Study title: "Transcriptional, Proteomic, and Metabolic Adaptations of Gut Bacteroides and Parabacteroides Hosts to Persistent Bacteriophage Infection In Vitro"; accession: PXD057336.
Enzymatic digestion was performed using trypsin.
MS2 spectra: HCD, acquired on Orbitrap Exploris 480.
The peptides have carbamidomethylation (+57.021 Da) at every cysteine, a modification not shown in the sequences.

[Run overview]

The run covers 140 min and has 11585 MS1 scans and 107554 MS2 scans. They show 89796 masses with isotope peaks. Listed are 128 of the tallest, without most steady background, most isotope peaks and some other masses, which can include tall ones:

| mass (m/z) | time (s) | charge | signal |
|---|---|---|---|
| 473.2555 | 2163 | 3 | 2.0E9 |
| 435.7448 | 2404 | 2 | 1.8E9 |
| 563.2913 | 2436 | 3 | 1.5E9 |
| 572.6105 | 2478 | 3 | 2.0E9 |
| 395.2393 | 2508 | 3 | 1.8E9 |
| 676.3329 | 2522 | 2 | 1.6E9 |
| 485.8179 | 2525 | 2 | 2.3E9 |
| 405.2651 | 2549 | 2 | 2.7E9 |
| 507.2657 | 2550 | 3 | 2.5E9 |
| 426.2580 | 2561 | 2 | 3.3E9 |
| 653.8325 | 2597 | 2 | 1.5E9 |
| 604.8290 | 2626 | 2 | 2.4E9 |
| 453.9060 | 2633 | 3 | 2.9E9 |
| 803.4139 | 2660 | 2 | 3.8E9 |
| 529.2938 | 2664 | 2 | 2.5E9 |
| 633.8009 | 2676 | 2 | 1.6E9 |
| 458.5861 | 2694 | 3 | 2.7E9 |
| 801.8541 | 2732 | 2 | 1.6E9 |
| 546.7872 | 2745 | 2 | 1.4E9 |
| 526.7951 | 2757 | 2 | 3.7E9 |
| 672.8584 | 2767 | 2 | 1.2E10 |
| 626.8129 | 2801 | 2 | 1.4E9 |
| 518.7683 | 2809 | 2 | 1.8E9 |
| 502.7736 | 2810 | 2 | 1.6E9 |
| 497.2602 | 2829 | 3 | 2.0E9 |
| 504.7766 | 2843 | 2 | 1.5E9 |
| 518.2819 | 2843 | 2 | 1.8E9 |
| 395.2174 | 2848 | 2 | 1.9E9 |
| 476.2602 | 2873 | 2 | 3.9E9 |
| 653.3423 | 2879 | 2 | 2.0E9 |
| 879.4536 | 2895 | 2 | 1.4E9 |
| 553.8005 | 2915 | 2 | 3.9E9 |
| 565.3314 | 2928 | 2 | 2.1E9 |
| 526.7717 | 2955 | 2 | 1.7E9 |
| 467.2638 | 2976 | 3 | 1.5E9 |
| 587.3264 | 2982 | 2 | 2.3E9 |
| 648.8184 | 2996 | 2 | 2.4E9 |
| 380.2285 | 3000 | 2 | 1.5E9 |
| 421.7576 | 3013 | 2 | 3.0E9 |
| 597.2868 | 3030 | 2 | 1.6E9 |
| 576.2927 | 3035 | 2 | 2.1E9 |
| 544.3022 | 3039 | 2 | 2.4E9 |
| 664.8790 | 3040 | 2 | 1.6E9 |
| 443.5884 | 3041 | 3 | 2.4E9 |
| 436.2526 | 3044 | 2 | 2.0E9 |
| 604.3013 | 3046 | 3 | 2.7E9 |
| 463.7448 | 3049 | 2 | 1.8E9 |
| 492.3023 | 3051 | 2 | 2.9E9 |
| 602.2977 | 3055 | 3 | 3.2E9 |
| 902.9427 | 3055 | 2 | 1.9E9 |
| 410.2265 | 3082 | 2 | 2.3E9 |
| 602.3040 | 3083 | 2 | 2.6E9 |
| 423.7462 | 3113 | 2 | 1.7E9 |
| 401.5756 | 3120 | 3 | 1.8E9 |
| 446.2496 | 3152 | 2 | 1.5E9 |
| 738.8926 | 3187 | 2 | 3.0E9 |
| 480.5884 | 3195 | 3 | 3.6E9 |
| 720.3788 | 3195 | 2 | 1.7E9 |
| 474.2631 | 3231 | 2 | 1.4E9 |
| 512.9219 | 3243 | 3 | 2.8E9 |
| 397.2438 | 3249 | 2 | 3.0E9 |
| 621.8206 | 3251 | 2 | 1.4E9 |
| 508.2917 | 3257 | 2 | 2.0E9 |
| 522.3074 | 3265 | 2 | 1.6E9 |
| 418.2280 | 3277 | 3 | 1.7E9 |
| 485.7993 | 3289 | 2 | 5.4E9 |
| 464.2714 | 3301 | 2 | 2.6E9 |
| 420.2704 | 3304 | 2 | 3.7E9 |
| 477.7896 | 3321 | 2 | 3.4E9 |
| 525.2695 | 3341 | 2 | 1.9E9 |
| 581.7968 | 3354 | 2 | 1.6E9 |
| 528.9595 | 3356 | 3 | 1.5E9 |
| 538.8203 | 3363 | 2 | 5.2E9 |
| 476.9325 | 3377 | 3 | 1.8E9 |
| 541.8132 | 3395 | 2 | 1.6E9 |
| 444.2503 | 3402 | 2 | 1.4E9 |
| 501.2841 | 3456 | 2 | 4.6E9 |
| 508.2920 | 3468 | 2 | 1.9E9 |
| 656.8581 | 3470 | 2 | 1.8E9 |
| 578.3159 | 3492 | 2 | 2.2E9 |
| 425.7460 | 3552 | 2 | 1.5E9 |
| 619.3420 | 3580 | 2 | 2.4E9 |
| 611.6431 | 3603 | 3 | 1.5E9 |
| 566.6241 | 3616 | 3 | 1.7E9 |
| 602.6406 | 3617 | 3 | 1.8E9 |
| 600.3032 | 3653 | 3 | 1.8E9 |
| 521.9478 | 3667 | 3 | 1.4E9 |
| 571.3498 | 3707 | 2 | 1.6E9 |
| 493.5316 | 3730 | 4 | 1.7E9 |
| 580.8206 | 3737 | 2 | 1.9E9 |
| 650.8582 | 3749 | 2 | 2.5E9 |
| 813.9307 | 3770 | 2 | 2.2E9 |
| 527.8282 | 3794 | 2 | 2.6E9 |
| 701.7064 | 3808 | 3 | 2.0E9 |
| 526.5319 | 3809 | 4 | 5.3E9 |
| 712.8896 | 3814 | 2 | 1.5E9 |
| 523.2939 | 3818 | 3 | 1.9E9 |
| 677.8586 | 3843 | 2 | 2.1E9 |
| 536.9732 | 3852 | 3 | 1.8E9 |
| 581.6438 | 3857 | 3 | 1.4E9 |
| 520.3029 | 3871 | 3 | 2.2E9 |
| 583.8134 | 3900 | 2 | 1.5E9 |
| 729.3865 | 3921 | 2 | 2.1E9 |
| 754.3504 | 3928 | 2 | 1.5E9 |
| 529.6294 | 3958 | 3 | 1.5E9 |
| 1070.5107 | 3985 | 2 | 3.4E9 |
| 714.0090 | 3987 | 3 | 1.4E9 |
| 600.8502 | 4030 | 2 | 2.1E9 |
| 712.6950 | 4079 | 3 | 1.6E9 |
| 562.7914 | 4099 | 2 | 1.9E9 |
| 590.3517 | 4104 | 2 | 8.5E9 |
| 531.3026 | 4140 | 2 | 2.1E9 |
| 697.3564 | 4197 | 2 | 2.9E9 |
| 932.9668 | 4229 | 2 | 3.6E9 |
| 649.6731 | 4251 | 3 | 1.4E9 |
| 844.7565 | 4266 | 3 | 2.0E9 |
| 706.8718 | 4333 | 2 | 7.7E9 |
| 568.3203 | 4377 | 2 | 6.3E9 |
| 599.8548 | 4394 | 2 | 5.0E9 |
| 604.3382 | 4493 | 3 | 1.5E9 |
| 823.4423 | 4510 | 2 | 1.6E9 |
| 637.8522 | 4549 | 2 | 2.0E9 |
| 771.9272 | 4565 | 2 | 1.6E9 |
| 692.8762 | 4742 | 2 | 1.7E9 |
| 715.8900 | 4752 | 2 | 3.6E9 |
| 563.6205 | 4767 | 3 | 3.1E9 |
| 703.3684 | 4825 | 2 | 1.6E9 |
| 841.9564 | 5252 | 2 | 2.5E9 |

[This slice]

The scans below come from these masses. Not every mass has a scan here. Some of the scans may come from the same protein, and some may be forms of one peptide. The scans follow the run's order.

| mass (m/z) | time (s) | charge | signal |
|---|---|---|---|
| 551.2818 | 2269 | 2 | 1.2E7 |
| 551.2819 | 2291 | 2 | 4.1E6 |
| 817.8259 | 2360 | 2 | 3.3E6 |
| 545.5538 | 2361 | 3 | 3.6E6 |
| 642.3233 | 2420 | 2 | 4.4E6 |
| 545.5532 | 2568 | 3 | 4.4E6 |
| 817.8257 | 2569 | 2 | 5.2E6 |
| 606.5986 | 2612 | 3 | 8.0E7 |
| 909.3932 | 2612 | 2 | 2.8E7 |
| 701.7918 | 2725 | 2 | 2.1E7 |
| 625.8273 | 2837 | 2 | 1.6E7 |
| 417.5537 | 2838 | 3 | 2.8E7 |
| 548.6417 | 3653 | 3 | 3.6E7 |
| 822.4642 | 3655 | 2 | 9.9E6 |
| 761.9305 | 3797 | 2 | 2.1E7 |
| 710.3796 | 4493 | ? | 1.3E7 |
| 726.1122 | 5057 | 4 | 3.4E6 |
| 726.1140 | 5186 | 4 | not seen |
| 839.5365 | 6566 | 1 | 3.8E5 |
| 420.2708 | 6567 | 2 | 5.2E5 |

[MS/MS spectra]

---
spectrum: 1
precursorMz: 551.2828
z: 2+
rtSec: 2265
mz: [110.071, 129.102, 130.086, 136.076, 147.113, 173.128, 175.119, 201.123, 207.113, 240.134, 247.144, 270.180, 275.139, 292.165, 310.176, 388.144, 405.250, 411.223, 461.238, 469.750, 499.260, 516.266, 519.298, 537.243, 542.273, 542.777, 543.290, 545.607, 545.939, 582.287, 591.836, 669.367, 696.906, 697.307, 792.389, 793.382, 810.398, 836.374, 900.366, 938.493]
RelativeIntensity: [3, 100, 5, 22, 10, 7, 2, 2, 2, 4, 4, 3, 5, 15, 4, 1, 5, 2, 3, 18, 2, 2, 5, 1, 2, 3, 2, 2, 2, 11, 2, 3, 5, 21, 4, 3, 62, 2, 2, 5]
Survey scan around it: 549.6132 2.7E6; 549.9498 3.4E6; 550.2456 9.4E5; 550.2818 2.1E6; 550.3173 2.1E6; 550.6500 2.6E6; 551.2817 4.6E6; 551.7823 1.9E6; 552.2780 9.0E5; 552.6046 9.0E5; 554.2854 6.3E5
Candidate: YKIN(+0.98)GNTYK (0.95)
From: Biotin carboxyl carrier protein of acetyl-CoA carboxylase (DWX27_04510, A0A412PGY8, Bacteroides intestinalis)
Ion assignments:
m/z 129.102: y1-18
m/z 130.086: y1-17
m/z 136.076: immonium Y
m/z 147.113: y1
m/z 275.139: b2-17
m/z 292.165: b2
m/z 310.176: y2
m/z 388.144: internal N(+0.98)GNT
m/z 405.250: b3
m/z 411.223: y3
m/z 461.238: y8-17^2+
m/z 469.750: y8^2+
m/z 542.273: precursor-18^2+
m/z 542.777: precursor-18^2+ isotope
m/z 582.287: y5
m/z 697.307: y6
m/z 792.389: b7
m/z 810.398: y7
m/z 938.493: y8

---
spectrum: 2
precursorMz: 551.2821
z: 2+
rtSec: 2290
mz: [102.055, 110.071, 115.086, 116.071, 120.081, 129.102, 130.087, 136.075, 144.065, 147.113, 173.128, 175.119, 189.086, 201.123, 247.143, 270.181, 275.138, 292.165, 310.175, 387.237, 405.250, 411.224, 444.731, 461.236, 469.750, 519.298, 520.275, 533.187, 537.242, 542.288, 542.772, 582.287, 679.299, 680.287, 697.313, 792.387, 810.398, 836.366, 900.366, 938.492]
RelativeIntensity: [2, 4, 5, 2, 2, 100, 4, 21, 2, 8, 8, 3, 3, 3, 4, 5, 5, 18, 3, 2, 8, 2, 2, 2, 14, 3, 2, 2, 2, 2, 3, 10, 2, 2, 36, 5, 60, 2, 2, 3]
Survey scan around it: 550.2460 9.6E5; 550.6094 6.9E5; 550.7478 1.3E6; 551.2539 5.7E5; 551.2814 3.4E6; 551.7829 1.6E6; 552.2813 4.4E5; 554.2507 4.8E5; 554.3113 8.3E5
The same precursor as scan 1 and at about the same time. The peaks in common include that scan's y1, y2, y3, y5, y6, y7, y8 and y8^2+.
Candidate: YKIN(+0.98)GNTYK (0.99)
From: Biotin carboxyl carrier protein of acetyl-CoA carboxylase (DWX27_04510, A0A412PGY8, Bacteroides intestinalis)
Ion assignments:
m/z 129.102: y1-18
m/z 130.087: y1-17
m/z 136.075: immonium Y
m/z 147.113: y1
m/z 275.138: b2-17
m/z 292.165: b2
m/z 310.175: y2
m/z 387.237: b3-18
m/z 405.250: b3
m/z 411.224: y3
m/z 461.236: y8-17^2+
m/z 469.750: y8^2+
m/z 520.275: b4
m/z 542.772: precursor-17^2+
m/z 582.287: y5
m/z 679.299: y6-18
m/z 680.287: y6-17
m/z 697.313: y6
m/z 792.387: b7
m/z 810.398: y7
m/z 938.492: y8

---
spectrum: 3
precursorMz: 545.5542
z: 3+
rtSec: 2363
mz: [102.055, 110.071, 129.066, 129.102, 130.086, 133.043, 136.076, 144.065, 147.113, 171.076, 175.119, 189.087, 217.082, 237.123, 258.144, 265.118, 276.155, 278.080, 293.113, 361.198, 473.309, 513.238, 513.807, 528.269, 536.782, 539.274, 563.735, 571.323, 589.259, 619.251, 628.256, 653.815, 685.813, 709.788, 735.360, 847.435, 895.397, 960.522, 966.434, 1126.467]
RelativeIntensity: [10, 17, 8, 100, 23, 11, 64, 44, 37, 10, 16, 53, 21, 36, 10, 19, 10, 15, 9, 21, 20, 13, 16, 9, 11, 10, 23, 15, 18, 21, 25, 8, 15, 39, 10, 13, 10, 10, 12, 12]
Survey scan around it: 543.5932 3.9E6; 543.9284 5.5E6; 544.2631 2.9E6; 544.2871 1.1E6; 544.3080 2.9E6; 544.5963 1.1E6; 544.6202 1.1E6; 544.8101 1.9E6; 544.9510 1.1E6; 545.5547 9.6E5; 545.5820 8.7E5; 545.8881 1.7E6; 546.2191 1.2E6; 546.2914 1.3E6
Candidate: DTYECACKW(+15.99)EEK (0.75); something unlisted (0.25)
From: Phosphoenolpyruvate carboxykinase (ATP) (pckA, A0A6N2V4I3, Bacteroides intestinalis), if the peptide is right
Ion assignments:
m/z 102.055: immonium E
m/z 129.102: y1-18
m/z 130.086: y1-17
m/z 133.043: immonium C(cam)
m/z 136.076: immonium Y
m/z 147.113: y1
m/z 189.087: a2
m/z 217.082: b2
m/z 237.123: internal TY-28
m/z 258.144: y2-18
m/z 265.118: internal TY
m/z 276.155: y2
m/z 293.113: internal YE
m/z 563.735: y8^2+
m/z 589.259: y4-18
m/z 619.251: y9-18^2+
m/z 628.256: y9^2+
m/z 709.788: y10^2+
m/z 735.360: y5
m/z 895.397: y6
m/z 966.434: y7
m/z 1126.467: y8

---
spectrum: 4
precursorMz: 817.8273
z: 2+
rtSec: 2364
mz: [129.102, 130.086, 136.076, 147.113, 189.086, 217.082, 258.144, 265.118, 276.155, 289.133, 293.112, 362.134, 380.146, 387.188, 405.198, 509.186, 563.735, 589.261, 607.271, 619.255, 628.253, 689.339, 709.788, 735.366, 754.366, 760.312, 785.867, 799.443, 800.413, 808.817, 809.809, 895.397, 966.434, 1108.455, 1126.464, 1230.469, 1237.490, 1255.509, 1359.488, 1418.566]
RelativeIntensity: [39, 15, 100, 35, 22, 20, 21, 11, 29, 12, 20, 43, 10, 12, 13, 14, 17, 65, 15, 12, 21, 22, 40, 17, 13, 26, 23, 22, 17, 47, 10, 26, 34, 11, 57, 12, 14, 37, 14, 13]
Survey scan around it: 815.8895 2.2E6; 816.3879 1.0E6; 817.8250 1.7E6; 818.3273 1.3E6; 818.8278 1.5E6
Candidate: DTYECACKW(+15.99)EEK (0.90)
From: Phosphoenolpyruvate carboxykinase (ATP) (pckA, A0A6N2V4I3, Bacteroides intestinalis)
Ion assignments:
m/z 129.102: y1-18
m/z 130.086: y1-17
m/z 136.076: immonium Y
m/z 147.113: y1
m/z 189.086: a2
m/z 217.082: b2
m/z 258.144: y2-18
m/z 265.118: internal TY
m/z 276.155: y2
m/z 289.133: internal CK
m/z 293.112: internal YE
m/z 362.134: b3-18
m/z 380.146: b3
m/z 387.188: y3-18
m/z 405.198: y3
m/z 509.186: b4
m/z 563.735: y8^2+
m/z 589.261: y4-18
m/z 607.271: y4
m/z 619.255: y9-18^2+
m/z 628.253: y9^2+
m/z 709.788: y10^2+
m/z 735.366: y5
m/z 760.312: y11^2+
m/z 808.817: precursor-18^2+
m/z 895.397: y6
m/z 966.434: y7
m/z 1108.455: y8-18
m/z 1126.464: y8
m/z 1237.490: y9-18
m/z 1255.509: y9
m/z 1359.488: b10
m/z 1418.566: y10

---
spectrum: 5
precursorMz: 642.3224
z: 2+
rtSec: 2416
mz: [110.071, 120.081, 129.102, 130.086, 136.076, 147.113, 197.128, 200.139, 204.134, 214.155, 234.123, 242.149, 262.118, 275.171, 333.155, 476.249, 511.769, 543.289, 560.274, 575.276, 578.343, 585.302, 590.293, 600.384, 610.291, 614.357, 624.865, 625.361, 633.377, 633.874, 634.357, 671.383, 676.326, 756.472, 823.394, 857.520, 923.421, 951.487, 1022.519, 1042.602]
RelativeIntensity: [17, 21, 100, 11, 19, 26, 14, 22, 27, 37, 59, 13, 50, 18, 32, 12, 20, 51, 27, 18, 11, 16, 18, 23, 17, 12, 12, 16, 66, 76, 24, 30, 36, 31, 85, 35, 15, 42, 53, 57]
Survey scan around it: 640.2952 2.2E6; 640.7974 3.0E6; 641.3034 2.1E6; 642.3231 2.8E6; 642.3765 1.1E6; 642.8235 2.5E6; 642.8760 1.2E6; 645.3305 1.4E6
Candidate: NFAKFTGNEAGK (0.99)
From: Phosphoenolpyruvate carboxykinase (ATP) (pckA, A0A6N2V4I3, Bacteroides intestinalis)
Ion assignments:
m/z 120.081: immonium F
m/z 129.102: y1-18
m/z 130.086: y1-17
m/z 147.113: y1
m/z 200.139: internal AK
m/z 204.134: y2
m/z 234.123: a2
m/z 262.118: b2
m/z 275.171: y3
m/z 333.155: b3
m/z 476.249: y9^2+
m/z 511.769: y10^2+
m/z 575.276: y6
m/z 585.302: y11^2+
m/z 676.326: y7
m/z 823.394: y8
m/z 951.487: y9
m/z 1022.519: y10
Probable second peptide in the scan: QIGQTGVTVRPK (2+, m/z 642.37): b2 242.149, y5 600.384, y7 756.472, y8 857.520, y10 1042.602

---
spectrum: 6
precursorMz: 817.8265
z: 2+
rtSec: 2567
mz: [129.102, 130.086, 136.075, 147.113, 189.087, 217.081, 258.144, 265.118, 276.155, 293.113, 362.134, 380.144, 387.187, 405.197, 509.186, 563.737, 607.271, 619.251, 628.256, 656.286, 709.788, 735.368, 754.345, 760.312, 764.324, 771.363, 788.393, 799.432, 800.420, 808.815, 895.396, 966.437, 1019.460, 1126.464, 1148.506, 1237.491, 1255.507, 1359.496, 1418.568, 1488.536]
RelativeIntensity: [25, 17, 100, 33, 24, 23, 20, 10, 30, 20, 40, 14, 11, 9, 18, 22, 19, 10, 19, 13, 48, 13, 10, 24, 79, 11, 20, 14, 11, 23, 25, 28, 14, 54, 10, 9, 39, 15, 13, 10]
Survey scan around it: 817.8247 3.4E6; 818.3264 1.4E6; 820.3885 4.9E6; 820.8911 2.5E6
The same precursor as scan 4, but 3 min later. Shared peaks include scan 4's y7, y8, y8^2+, y9, y9^2+, y10, y10^2+ and y11^2+.
Candidate: DTYECACKW(+15.99)EEK (0.90)
From: Phosphoenolpyruvate carboxykinase (ATP) (pckA, A0A6N2V4I3, Bacteroides intestinalis)
Ion assignments:
m/z 129.102: y1-18
m/z 130.086: y1-17
m/z 136.075: immonium Y
m/z 147.113: y1
m/z 189.087: a2
m/z 217.081: b2
m/z 258.144: y2-18
m/z 265.118: internal TY
m/z 276.155: y2
m/z 293.113: internal YE
m/z 362.134: b3-18
m/z 380.144: b3
m/z 387.187: y3-18
m/z 405.197: y3
m/z 509.186: b4
m/z 563.737: y8^2+
m/z 607.271: y4
m/z 619.251: y9-18^2+
m/z 628.256: y9^2+
m/z 709.788: y10^2+
m/z 735.368: y5
m/z 760.312: y11^2+
m/z 808.815: precursor-18^2+
m/z 895.396: y6
m/z 966.437: y7
m/z 1126.464: y8
m/z 1237.491: y9-18
m/z 1255.507: y9
m/z 1359.496: b10
m/z 1418.568: y10
m/z 1488.536: b11

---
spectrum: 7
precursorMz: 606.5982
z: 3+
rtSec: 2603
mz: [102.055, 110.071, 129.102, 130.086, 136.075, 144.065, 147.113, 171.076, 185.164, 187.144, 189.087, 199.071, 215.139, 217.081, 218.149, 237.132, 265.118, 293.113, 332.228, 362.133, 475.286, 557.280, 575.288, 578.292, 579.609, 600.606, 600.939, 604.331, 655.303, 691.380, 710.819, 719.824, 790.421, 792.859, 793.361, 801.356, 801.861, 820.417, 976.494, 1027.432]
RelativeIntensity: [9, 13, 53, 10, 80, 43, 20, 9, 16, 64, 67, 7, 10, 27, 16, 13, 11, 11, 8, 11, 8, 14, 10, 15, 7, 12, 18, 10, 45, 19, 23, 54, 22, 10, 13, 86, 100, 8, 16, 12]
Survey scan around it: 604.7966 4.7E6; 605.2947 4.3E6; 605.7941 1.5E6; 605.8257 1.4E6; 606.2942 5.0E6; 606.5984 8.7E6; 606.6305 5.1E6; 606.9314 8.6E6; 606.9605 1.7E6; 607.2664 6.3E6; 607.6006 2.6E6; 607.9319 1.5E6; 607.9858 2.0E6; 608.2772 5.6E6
Compared with scan 4, this peptide measures about 183.13 Da heavier. Shared peaks include scan 4's b2 and y1. Moved by the same mass, divided by the ion's charge: scan 4's y8^2+ to 655.303 (y10^2+ here), y9^2+ to 719.824 (y11^2+ here), y10^2+ to 801.356 (y12^2+ here).
Candidate: DTYECACKWEEKAK (0.99)
From: Phosphoenolpyruvate carboxykinase (ATP) (pckA, A0A6N2V4I3, Bacteroides intestinalis)
Ion assignments:
m/z 102.055: immonium E
m/z 129.102: y1-18
m/z 130.086: y1-17
m/z 136.075: immonium Y
m/z 147.113: y1
m/z 189.087: a2
m/z 199.071: b2-18
m/z 217.081: b2
m/z 218.149: y2
m/z 265.118: internal TY
m/z 293.113: internal YE
m/z 362.133: b3-18
m/z 475.286: y4
m/z 575.288: y9^2+
m/z 604.331: y5
m/z 655.303: y10^2+
m/z 710.819: y11-18^2+
m/z 719.824: y11^2+
m/z 801.356: y12^2+
m/z 801.861: y12^2+ isotope
Probable second peptide in the scan: TIDSHQDTEVLMDGKK (3+, m/z 606.30): b2 215.139, y3 332.228, y5 578.292, y6 691.380, b9 1027.432

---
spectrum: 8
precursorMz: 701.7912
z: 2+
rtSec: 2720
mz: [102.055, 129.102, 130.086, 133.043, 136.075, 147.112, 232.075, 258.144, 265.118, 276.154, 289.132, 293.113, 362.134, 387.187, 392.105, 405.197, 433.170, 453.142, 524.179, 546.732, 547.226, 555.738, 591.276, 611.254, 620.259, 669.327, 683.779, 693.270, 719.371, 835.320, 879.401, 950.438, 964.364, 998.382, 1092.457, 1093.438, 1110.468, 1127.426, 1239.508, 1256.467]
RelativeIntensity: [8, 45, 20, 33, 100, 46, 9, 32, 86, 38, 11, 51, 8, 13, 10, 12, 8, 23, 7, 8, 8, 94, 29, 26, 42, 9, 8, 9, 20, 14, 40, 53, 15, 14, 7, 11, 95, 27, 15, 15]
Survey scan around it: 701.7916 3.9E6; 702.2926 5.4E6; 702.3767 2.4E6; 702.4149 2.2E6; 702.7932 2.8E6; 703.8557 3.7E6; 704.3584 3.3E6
Compared with scan 6, the neutral mass is about 232.07 Da lighter. Recurring here: scan 6's y1, y2 and y3. Moved by the same mass: that scan's b10 to 1127.426 (b8 here), b11 to 1256.467 (b9 here).
Candidate: YECACKWEEK (0.99)
From: Phosphoenolpyruvate carboxykinase (ATP) (pckA, A0A6N2V4I3, Bacteroides intestinalis)
Ion assignments:
m/z 102.055: immonium E
m/z 129.102: y1-18
m/z 130.086: y1-17
m/z 133.043: immonium C(cam)
m/z 136.075: immonium Y
m/z 147.112: y1
m/z 232.075: internal CA
m/z 258.144: y2-18
m/z 265.118: a2
m/z 276.154: y2
m/z 289.132: internal CK
m/z 293.113: b2
m/z 387.187: y3-18
m/z 392.105: internal CAC
m/z 405.197: y3
m/z 453.142: b3
m/z 524.179: b4
m/z 546.732: y8-18^2+
m/z 547.226: y8-17^2+
m/z 555.738: y8^2+
m/z 591.276: y4
m/z 611.254: y9-18^2+
m/z 620.259: y9^2+
m/z 719.371: y5
m/z 879.401: y6
m/z 950.438: y7
m/z 998.382: b7
m/z 1092.457: y8-18
m/z 1093.438: y8-17
m/z 1110.468: y8
m/z 1127.426: b8
m/z 1239.508: y9
m/z 1256.467: b9

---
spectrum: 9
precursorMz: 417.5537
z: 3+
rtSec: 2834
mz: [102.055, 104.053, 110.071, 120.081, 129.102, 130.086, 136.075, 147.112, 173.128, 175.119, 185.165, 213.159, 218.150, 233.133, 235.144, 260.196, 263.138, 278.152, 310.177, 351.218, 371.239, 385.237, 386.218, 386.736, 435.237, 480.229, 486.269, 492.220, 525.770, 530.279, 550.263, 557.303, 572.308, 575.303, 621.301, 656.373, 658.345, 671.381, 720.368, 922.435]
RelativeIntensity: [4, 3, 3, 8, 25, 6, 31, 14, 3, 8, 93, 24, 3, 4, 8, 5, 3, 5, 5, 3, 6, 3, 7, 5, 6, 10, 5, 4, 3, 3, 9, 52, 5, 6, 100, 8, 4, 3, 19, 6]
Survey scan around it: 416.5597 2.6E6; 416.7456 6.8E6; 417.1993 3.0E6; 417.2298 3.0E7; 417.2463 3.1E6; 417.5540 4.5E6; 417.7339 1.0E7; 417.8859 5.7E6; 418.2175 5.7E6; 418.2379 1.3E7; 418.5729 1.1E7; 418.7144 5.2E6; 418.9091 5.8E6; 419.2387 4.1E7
Candidate: VTKEEAIAMMK (0.90)
From: Transcriptional regulator (DWW10_03820, A0A412YIE3, Bacteroides intestinalis)
Ion assignments:
m/z 102.055: immonium E
m/z 104.053: immonium M
m/z 129.102: y1-18
m/z 130.086: y1-17
m/z 147.112: y1
m/z 173.128: a2
m/z 278.152: y2
m/z 386.218: b7^2+
m/z 480.229: y4
m/z 525.770: y9^2+
m/z 658.345: b6
m/z 922.435: y8
Probable second peptide in the scan: LVADM(+15.99)IR (2+, m/z 417.23): y1 175.119, b2 213.159, y3 435.237, y4 550.263, y5 621.301, y6 720.368

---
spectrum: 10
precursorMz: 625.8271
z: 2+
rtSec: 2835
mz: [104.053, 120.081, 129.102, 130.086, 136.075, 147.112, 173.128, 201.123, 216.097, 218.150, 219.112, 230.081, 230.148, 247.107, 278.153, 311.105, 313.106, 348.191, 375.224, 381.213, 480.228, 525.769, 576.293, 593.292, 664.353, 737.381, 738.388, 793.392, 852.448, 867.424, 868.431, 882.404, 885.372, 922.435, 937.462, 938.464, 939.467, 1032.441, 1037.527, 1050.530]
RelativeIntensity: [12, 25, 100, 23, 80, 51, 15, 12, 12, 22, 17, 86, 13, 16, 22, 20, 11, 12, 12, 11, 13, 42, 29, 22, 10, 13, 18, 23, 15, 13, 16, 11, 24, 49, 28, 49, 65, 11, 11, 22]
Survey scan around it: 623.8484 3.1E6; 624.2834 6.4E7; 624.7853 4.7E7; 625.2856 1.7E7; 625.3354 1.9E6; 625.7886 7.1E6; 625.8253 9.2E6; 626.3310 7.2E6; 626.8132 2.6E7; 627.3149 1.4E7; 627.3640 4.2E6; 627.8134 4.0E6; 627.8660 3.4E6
Same neutral mass as scan 9, at another charge and at about the same time. The peaks in common include that scan's y1, y2, y4, y8 and y9^2+.
Candidate: VTKEEAIAMMK (0.99)
From: Transcriptional regulator (DWW10_03820, A0A412YIE3, Bacteroides intestinalis)
Ion assignments:
m/z 104.053: immonium M
m/z 129.102: y1-18
m/z 130.086: y1-17
m/z 147.112: y1
m/z 173.128: a2
m/z 201.123: b2
m/z 278.153: y2
m/z 480.228: y4
m/z 525.769: y9^2+
m/z 576.293: y10^2+
m/z 664.353: y6
m/z 793.392: y7
m/z 922.435: y8
m/z 1050.530: y9

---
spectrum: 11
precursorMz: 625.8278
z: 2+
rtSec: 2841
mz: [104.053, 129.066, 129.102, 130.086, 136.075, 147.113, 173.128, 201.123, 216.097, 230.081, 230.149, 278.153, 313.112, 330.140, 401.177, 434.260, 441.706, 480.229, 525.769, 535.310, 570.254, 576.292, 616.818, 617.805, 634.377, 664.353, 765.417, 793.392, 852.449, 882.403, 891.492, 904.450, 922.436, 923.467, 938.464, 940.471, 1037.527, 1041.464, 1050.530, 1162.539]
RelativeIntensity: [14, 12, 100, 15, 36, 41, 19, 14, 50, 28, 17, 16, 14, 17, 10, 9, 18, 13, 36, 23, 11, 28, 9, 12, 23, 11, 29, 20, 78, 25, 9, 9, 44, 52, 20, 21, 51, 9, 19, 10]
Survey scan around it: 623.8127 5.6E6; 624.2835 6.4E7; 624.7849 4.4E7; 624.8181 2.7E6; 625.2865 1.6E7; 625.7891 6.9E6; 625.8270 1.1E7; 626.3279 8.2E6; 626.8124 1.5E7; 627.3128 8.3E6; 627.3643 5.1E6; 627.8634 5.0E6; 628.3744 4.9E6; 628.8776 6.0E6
The same precursor as scan 10 and at about the same time. Shared peaks include that scan's y2, y4, y6, y7, y8, y9, y9^2+ and y10^2+.
Candidate: VTKEEAIAMMK (0.99)
From: Transcriptional regulator (DWW10_03820, A0A412YIE3, Bacteroides intestinalis)
Ion assignments:
m/z 104.053: immonium M
m/z 129.102: y1-18
m/z 130.086: y1-17
m/z 147.113: y1
m/z 173.128: a2
m/z 201.123: b2
m/z 278.153: y2
m/z 480.229: y4
m/z 525.769: y9^2+
m/z 576.292: y10^2+
m/z 616.818: precursor-18^2+
m/z 664.353: y6
m/z 793.392: y7
m/z 922.436: y8
m/z 1050.530: y9
Probable second peptide in the scan: TNNASMVTSSLK (2+, m/z 626.81): b2 216.097, b3 330.140, b4 401.177, y4 434.260, y5 535.310, y6 634.377, y7 765.417, y8 852.449, y10 1037.527

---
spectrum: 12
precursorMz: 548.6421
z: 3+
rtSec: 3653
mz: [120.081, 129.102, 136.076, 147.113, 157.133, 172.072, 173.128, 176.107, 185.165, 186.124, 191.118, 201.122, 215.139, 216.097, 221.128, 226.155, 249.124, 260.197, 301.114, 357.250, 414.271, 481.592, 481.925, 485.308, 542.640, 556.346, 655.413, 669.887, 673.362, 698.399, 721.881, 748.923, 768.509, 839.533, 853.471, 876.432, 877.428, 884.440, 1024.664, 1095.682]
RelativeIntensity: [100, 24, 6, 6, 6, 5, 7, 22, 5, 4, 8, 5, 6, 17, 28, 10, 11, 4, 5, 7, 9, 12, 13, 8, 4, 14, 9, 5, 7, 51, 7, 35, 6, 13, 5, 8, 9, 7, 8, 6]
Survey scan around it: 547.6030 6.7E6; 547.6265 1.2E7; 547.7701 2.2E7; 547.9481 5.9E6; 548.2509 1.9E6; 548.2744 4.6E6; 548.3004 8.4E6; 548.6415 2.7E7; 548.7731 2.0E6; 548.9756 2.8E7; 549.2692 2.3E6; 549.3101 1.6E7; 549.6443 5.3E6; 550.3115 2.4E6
Candidate: FTGNEAGKALVAAGPKL (0.99)
From: Phosphoenolpyruvate carboxykinase (ATP) (pckA, A0A6N2V4I3, Bacteroides intestinalis)
Ion assignments:
m/z 120.081: immonium F
m/z 172.072: internal GN
m/z 186.124: internal GK
m/z 221.128: a2
m/z 226.155: internal PK
m/z 249.124: b2
m/z 260.197: y2
m/z 301.114: internal GNE
m/z 357.250: y3
m/z 414.271: y4
m/z 485.308: y5
m/z 542.640: precursor-18^3+
m/z 556.346: y6
m/z 655.413: y7
m/z 669.887: y14^2+
m/z 698.399: y15^2+
m/z 748.923: y16^2+
m/z 839.533: y9
m/z 1095.682: y12

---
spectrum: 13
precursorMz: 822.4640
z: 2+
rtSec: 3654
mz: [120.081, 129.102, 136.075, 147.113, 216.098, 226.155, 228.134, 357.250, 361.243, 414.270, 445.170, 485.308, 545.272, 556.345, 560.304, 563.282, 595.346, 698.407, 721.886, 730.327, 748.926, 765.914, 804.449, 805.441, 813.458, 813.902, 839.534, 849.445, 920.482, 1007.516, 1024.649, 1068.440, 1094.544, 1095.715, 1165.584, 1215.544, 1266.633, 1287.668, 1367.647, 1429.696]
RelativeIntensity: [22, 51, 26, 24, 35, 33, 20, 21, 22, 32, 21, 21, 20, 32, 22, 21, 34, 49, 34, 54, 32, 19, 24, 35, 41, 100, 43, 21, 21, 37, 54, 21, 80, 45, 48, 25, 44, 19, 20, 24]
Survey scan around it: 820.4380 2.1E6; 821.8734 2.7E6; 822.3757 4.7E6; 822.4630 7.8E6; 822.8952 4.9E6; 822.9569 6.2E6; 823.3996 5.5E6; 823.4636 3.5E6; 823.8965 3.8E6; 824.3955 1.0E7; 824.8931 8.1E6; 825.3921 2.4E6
The same neutral mass as scan 12, at another charge and at about the same time. The peaks in common include scan 12's y3, y4, y5, y6, y9, y15^2+ and y16^2+.
Candidate: FTGNEAGKALVAAGPKL (0.90)
From: Phosphoenolpyruvate carboxykinase (ATP) (pckA, A0A6N2V4I3, Bacteroides intestinalis)
Ion assignments:
m/z 120.081: immonium F
m/z 357.250: y3
m/z 414.270: y4
m/z 485.308: y5
m/z 556.345: y6
m/z 698.407: y15^2+
m/z 748.926: y16^2+
m/z 813.458: precursor-18^2+
m/z 839.534: y9
m/z 1024.649: y11
m/z 1287.668: b14
Probable second peptide in the scan: QSYTASSADVYSPIR (2+, m/z 822.90): b2 216.098, y7 849.445, y8 920.482, y9 1007.516, y10 1094.544, y11 1165.584, y12 1266.633, y13 1429.696

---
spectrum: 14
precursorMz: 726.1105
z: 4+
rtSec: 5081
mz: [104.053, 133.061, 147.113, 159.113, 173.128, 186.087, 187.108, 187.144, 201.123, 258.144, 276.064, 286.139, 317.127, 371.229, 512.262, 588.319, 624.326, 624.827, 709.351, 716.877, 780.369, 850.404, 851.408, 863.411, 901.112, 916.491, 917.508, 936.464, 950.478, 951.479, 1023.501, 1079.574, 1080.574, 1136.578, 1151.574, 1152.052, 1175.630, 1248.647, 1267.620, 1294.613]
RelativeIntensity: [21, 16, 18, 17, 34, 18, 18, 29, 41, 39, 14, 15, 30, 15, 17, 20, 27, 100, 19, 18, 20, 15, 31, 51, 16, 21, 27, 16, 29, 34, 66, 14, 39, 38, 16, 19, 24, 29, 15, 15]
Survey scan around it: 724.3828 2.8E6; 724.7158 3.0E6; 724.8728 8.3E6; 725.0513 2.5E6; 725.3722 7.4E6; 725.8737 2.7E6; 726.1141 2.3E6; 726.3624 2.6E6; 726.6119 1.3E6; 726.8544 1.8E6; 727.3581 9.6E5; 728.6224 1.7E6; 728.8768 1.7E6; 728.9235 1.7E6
Candidate: VTIGDIDENIAHVEVN(+0.98)GTPYKVEMEK (0.35); VTIGDIDEN(+0.98)IAHVEVNGTPYKVEMEK (0.10); something unlisted (0.55)
From: Biotin carboxyl carrier protein of acetyl-CoA carboxylase (DWX27_04510, A0A412PGY8, Bacteroides intestinalis), if the peptide is right
Ion assignments, assuming the first:
m/z 104.053: immonium M
m/z 147.113: y1
m/z 173.128: a2
m/z 201.123: b2
m/z 258.144: y2-18
m/z 286.139: internal IGD
m/z 371.229: b4
m/z 512.262: y8^2+
m/z 863.411: y23^3+
m/z 901.112: y24^3+
m/z 1152.052: y20^2+
m/z 1294.613: y23^2+

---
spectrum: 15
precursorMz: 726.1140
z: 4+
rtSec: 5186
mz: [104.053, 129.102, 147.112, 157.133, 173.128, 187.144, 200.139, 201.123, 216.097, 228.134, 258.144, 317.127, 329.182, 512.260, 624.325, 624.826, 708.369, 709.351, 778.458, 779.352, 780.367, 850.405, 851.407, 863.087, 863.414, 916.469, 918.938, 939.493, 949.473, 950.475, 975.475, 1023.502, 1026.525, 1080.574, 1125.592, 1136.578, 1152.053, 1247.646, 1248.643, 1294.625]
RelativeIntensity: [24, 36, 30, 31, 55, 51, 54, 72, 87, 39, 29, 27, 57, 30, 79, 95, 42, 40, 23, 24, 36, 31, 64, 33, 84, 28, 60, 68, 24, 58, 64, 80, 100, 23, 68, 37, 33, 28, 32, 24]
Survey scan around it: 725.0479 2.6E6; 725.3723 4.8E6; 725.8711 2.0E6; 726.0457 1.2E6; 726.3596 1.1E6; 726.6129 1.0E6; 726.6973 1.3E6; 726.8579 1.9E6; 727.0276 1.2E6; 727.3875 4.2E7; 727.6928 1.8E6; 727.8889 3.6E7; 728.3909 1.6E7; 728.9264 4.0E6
Candidate: VTIGDIDENIAHVEVNGTPYKVEMEK with an M+1 precursor (0.30); VTIGDIDENIAHVEVN(+0.98)GTPYKVEMEK (0.15); VTIGDIDEN(+0.98)IAHVEVNGTPYKVEMEK (0.05); something unlisted (0.50)
From: Biotin carboxyl carrier protein of acetyl-CoA carboxylase (DWX27_04510, A0A412PGY8, Bacteroides intestinalis), if the peptide is right
Ion assignments, assuming the first:
m/z 104.053: immonium M
m/z 129.102: y1-18
m/z 147.112: y1
m/z 173.128: a2
m/z 201.123: b2
m/z 258.144: y2-18
m/z 512.260: y8^2+
m/z 863.087: y23^3+
m/z 863.414: y23^3+ isotope
m/z 1023.502: y8
m/z 1247.646: b23^2+

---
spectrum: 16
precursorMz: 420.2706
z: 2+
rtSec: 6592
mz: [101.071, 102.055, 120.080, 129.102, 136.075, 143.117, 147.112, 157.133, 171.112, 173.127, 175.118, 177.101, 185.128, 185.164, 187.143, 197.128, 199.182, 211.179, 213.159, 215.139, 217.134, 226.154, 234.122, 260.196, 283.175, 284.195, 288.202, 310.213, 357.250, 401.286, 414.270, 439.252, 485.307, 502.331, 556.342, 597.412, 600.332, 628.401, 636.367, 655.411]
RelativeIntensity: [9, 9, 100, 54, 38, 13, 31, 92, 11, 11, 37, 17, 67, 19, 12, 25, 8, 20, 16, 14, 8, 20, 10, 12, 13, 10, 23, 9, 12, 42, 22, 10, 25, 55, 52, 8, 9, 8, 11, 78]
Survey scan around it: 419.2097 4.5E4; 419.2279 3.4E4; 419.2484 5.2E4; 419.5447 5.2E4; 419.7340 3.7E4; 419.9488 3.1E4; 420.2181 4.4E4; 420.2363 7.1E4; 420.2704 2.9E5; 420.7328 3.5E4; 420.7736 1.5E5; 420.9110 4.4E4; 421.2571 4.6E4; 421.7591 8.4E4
Against scan 12, the neutral mass is about 804.38 Da lighter. The peaks in common include that scan's y2, y3, y4, y5, y6 and y7.
Candidate: ALVAAGPKL (0.99)
From: Phosphoenolpyruvate carboxykinase (ATP) (pckA, A0A6N2V4I3, Bacteroides intestinalis)
Ion assignments:
m/z 157.133: a2
m/z 185.128: b2
m/z 260.196: y2
m/z 283.175: internal GPK
m/z 284.195: b3
m/z 357.250: y3
m/z 414.270: y4
m/z 485.307: y5
m/z 556.342: y6
m/z 655.411: y7

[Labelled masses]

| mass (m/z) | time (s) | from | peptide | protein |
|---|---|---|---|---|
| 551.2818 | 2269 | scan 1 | YKIN(+0.98)GNTYK | Biotin carboxyl carrier protein of acetyl-CoA carboxylase (A0A412PGY8) |
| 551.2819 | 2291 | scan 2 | YKIN(+0.98)GNTYK | Biotin carboxyl carrier protein of acetyl-CoA carboxylase (A0A412PGY8) |
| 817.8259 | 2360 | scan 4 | DTYECACKW(+15.99)EEK | pckA |
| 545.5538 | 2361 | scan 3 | DTYECACKW(+15.99)EEK (uncertain) | pckA, if the peptide is right |
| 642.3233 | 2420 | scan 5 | NFAKFTGNEAGK | pckA |
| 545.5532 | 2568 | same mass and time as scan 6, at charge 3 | DTYECACKW(+15.99)EEK | pckA |
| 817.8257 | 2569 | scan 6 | DTYECACKW(+15.99)EEK | pckA |
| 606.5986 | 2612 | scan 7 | DTYECACKWEEKAK | pckA |
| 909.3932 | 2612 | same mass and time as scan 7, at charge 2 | DTYECACKWEEKAK | pckA |
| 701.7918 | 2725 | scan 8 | YECACKWEEK | pckA |
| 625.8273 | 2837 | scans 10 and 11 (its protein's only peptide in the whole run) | VTKEEAIAMMK | Transcriptional regulator (A0A412YIE3) (rests on one peptide) |
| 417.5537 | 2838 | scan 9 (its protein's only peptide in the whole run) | VTKEEAIAMMK | Transcriptional regulator (A0A412YIE3) (rests on one peptide) |
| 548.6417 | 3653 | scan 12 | FTGNEAGKALVAAGPKL | pckA |
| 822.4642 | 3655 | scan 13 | FTGNEAGKALVAAGPKL | pckA |
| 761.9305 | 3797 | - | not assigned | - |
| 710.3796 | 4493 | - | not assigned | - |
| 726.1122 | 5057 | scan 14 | VTIGDIDENIAHVEVN(+0.98)GTPYKVEMEK (only a guess) | Biotin carboxyl carrier protein of acetyl-CoA carboxylase (A0A412PGY8), if the peptide is right |
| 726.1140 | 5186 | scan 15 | VTIGDIDENIAHVEVNGTPYKVEMEK with an M+1 precursor (only a guess) | Biotin carboxyl carrier protein of acetyl-CoA carboxylase (A0A412PGY8), if the peptide is right |
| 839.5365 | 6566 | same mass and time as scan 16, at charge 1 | ALVAAGPKL | pckA |
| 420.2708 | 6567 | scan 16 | ALVAAGPKL | pckA |

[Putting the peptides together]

- Scans 4, 5, 6, 7, 8, 12, 13 and 16: 6 peptides of Phosphoenolpyruvate carboxykinase (ATP) (pckA, A0A6N2V4I3, Bacteroides intestinalis). These scans cover residues 493-506 and 515-535 of its 535 residues. Scan 3 may belong here too.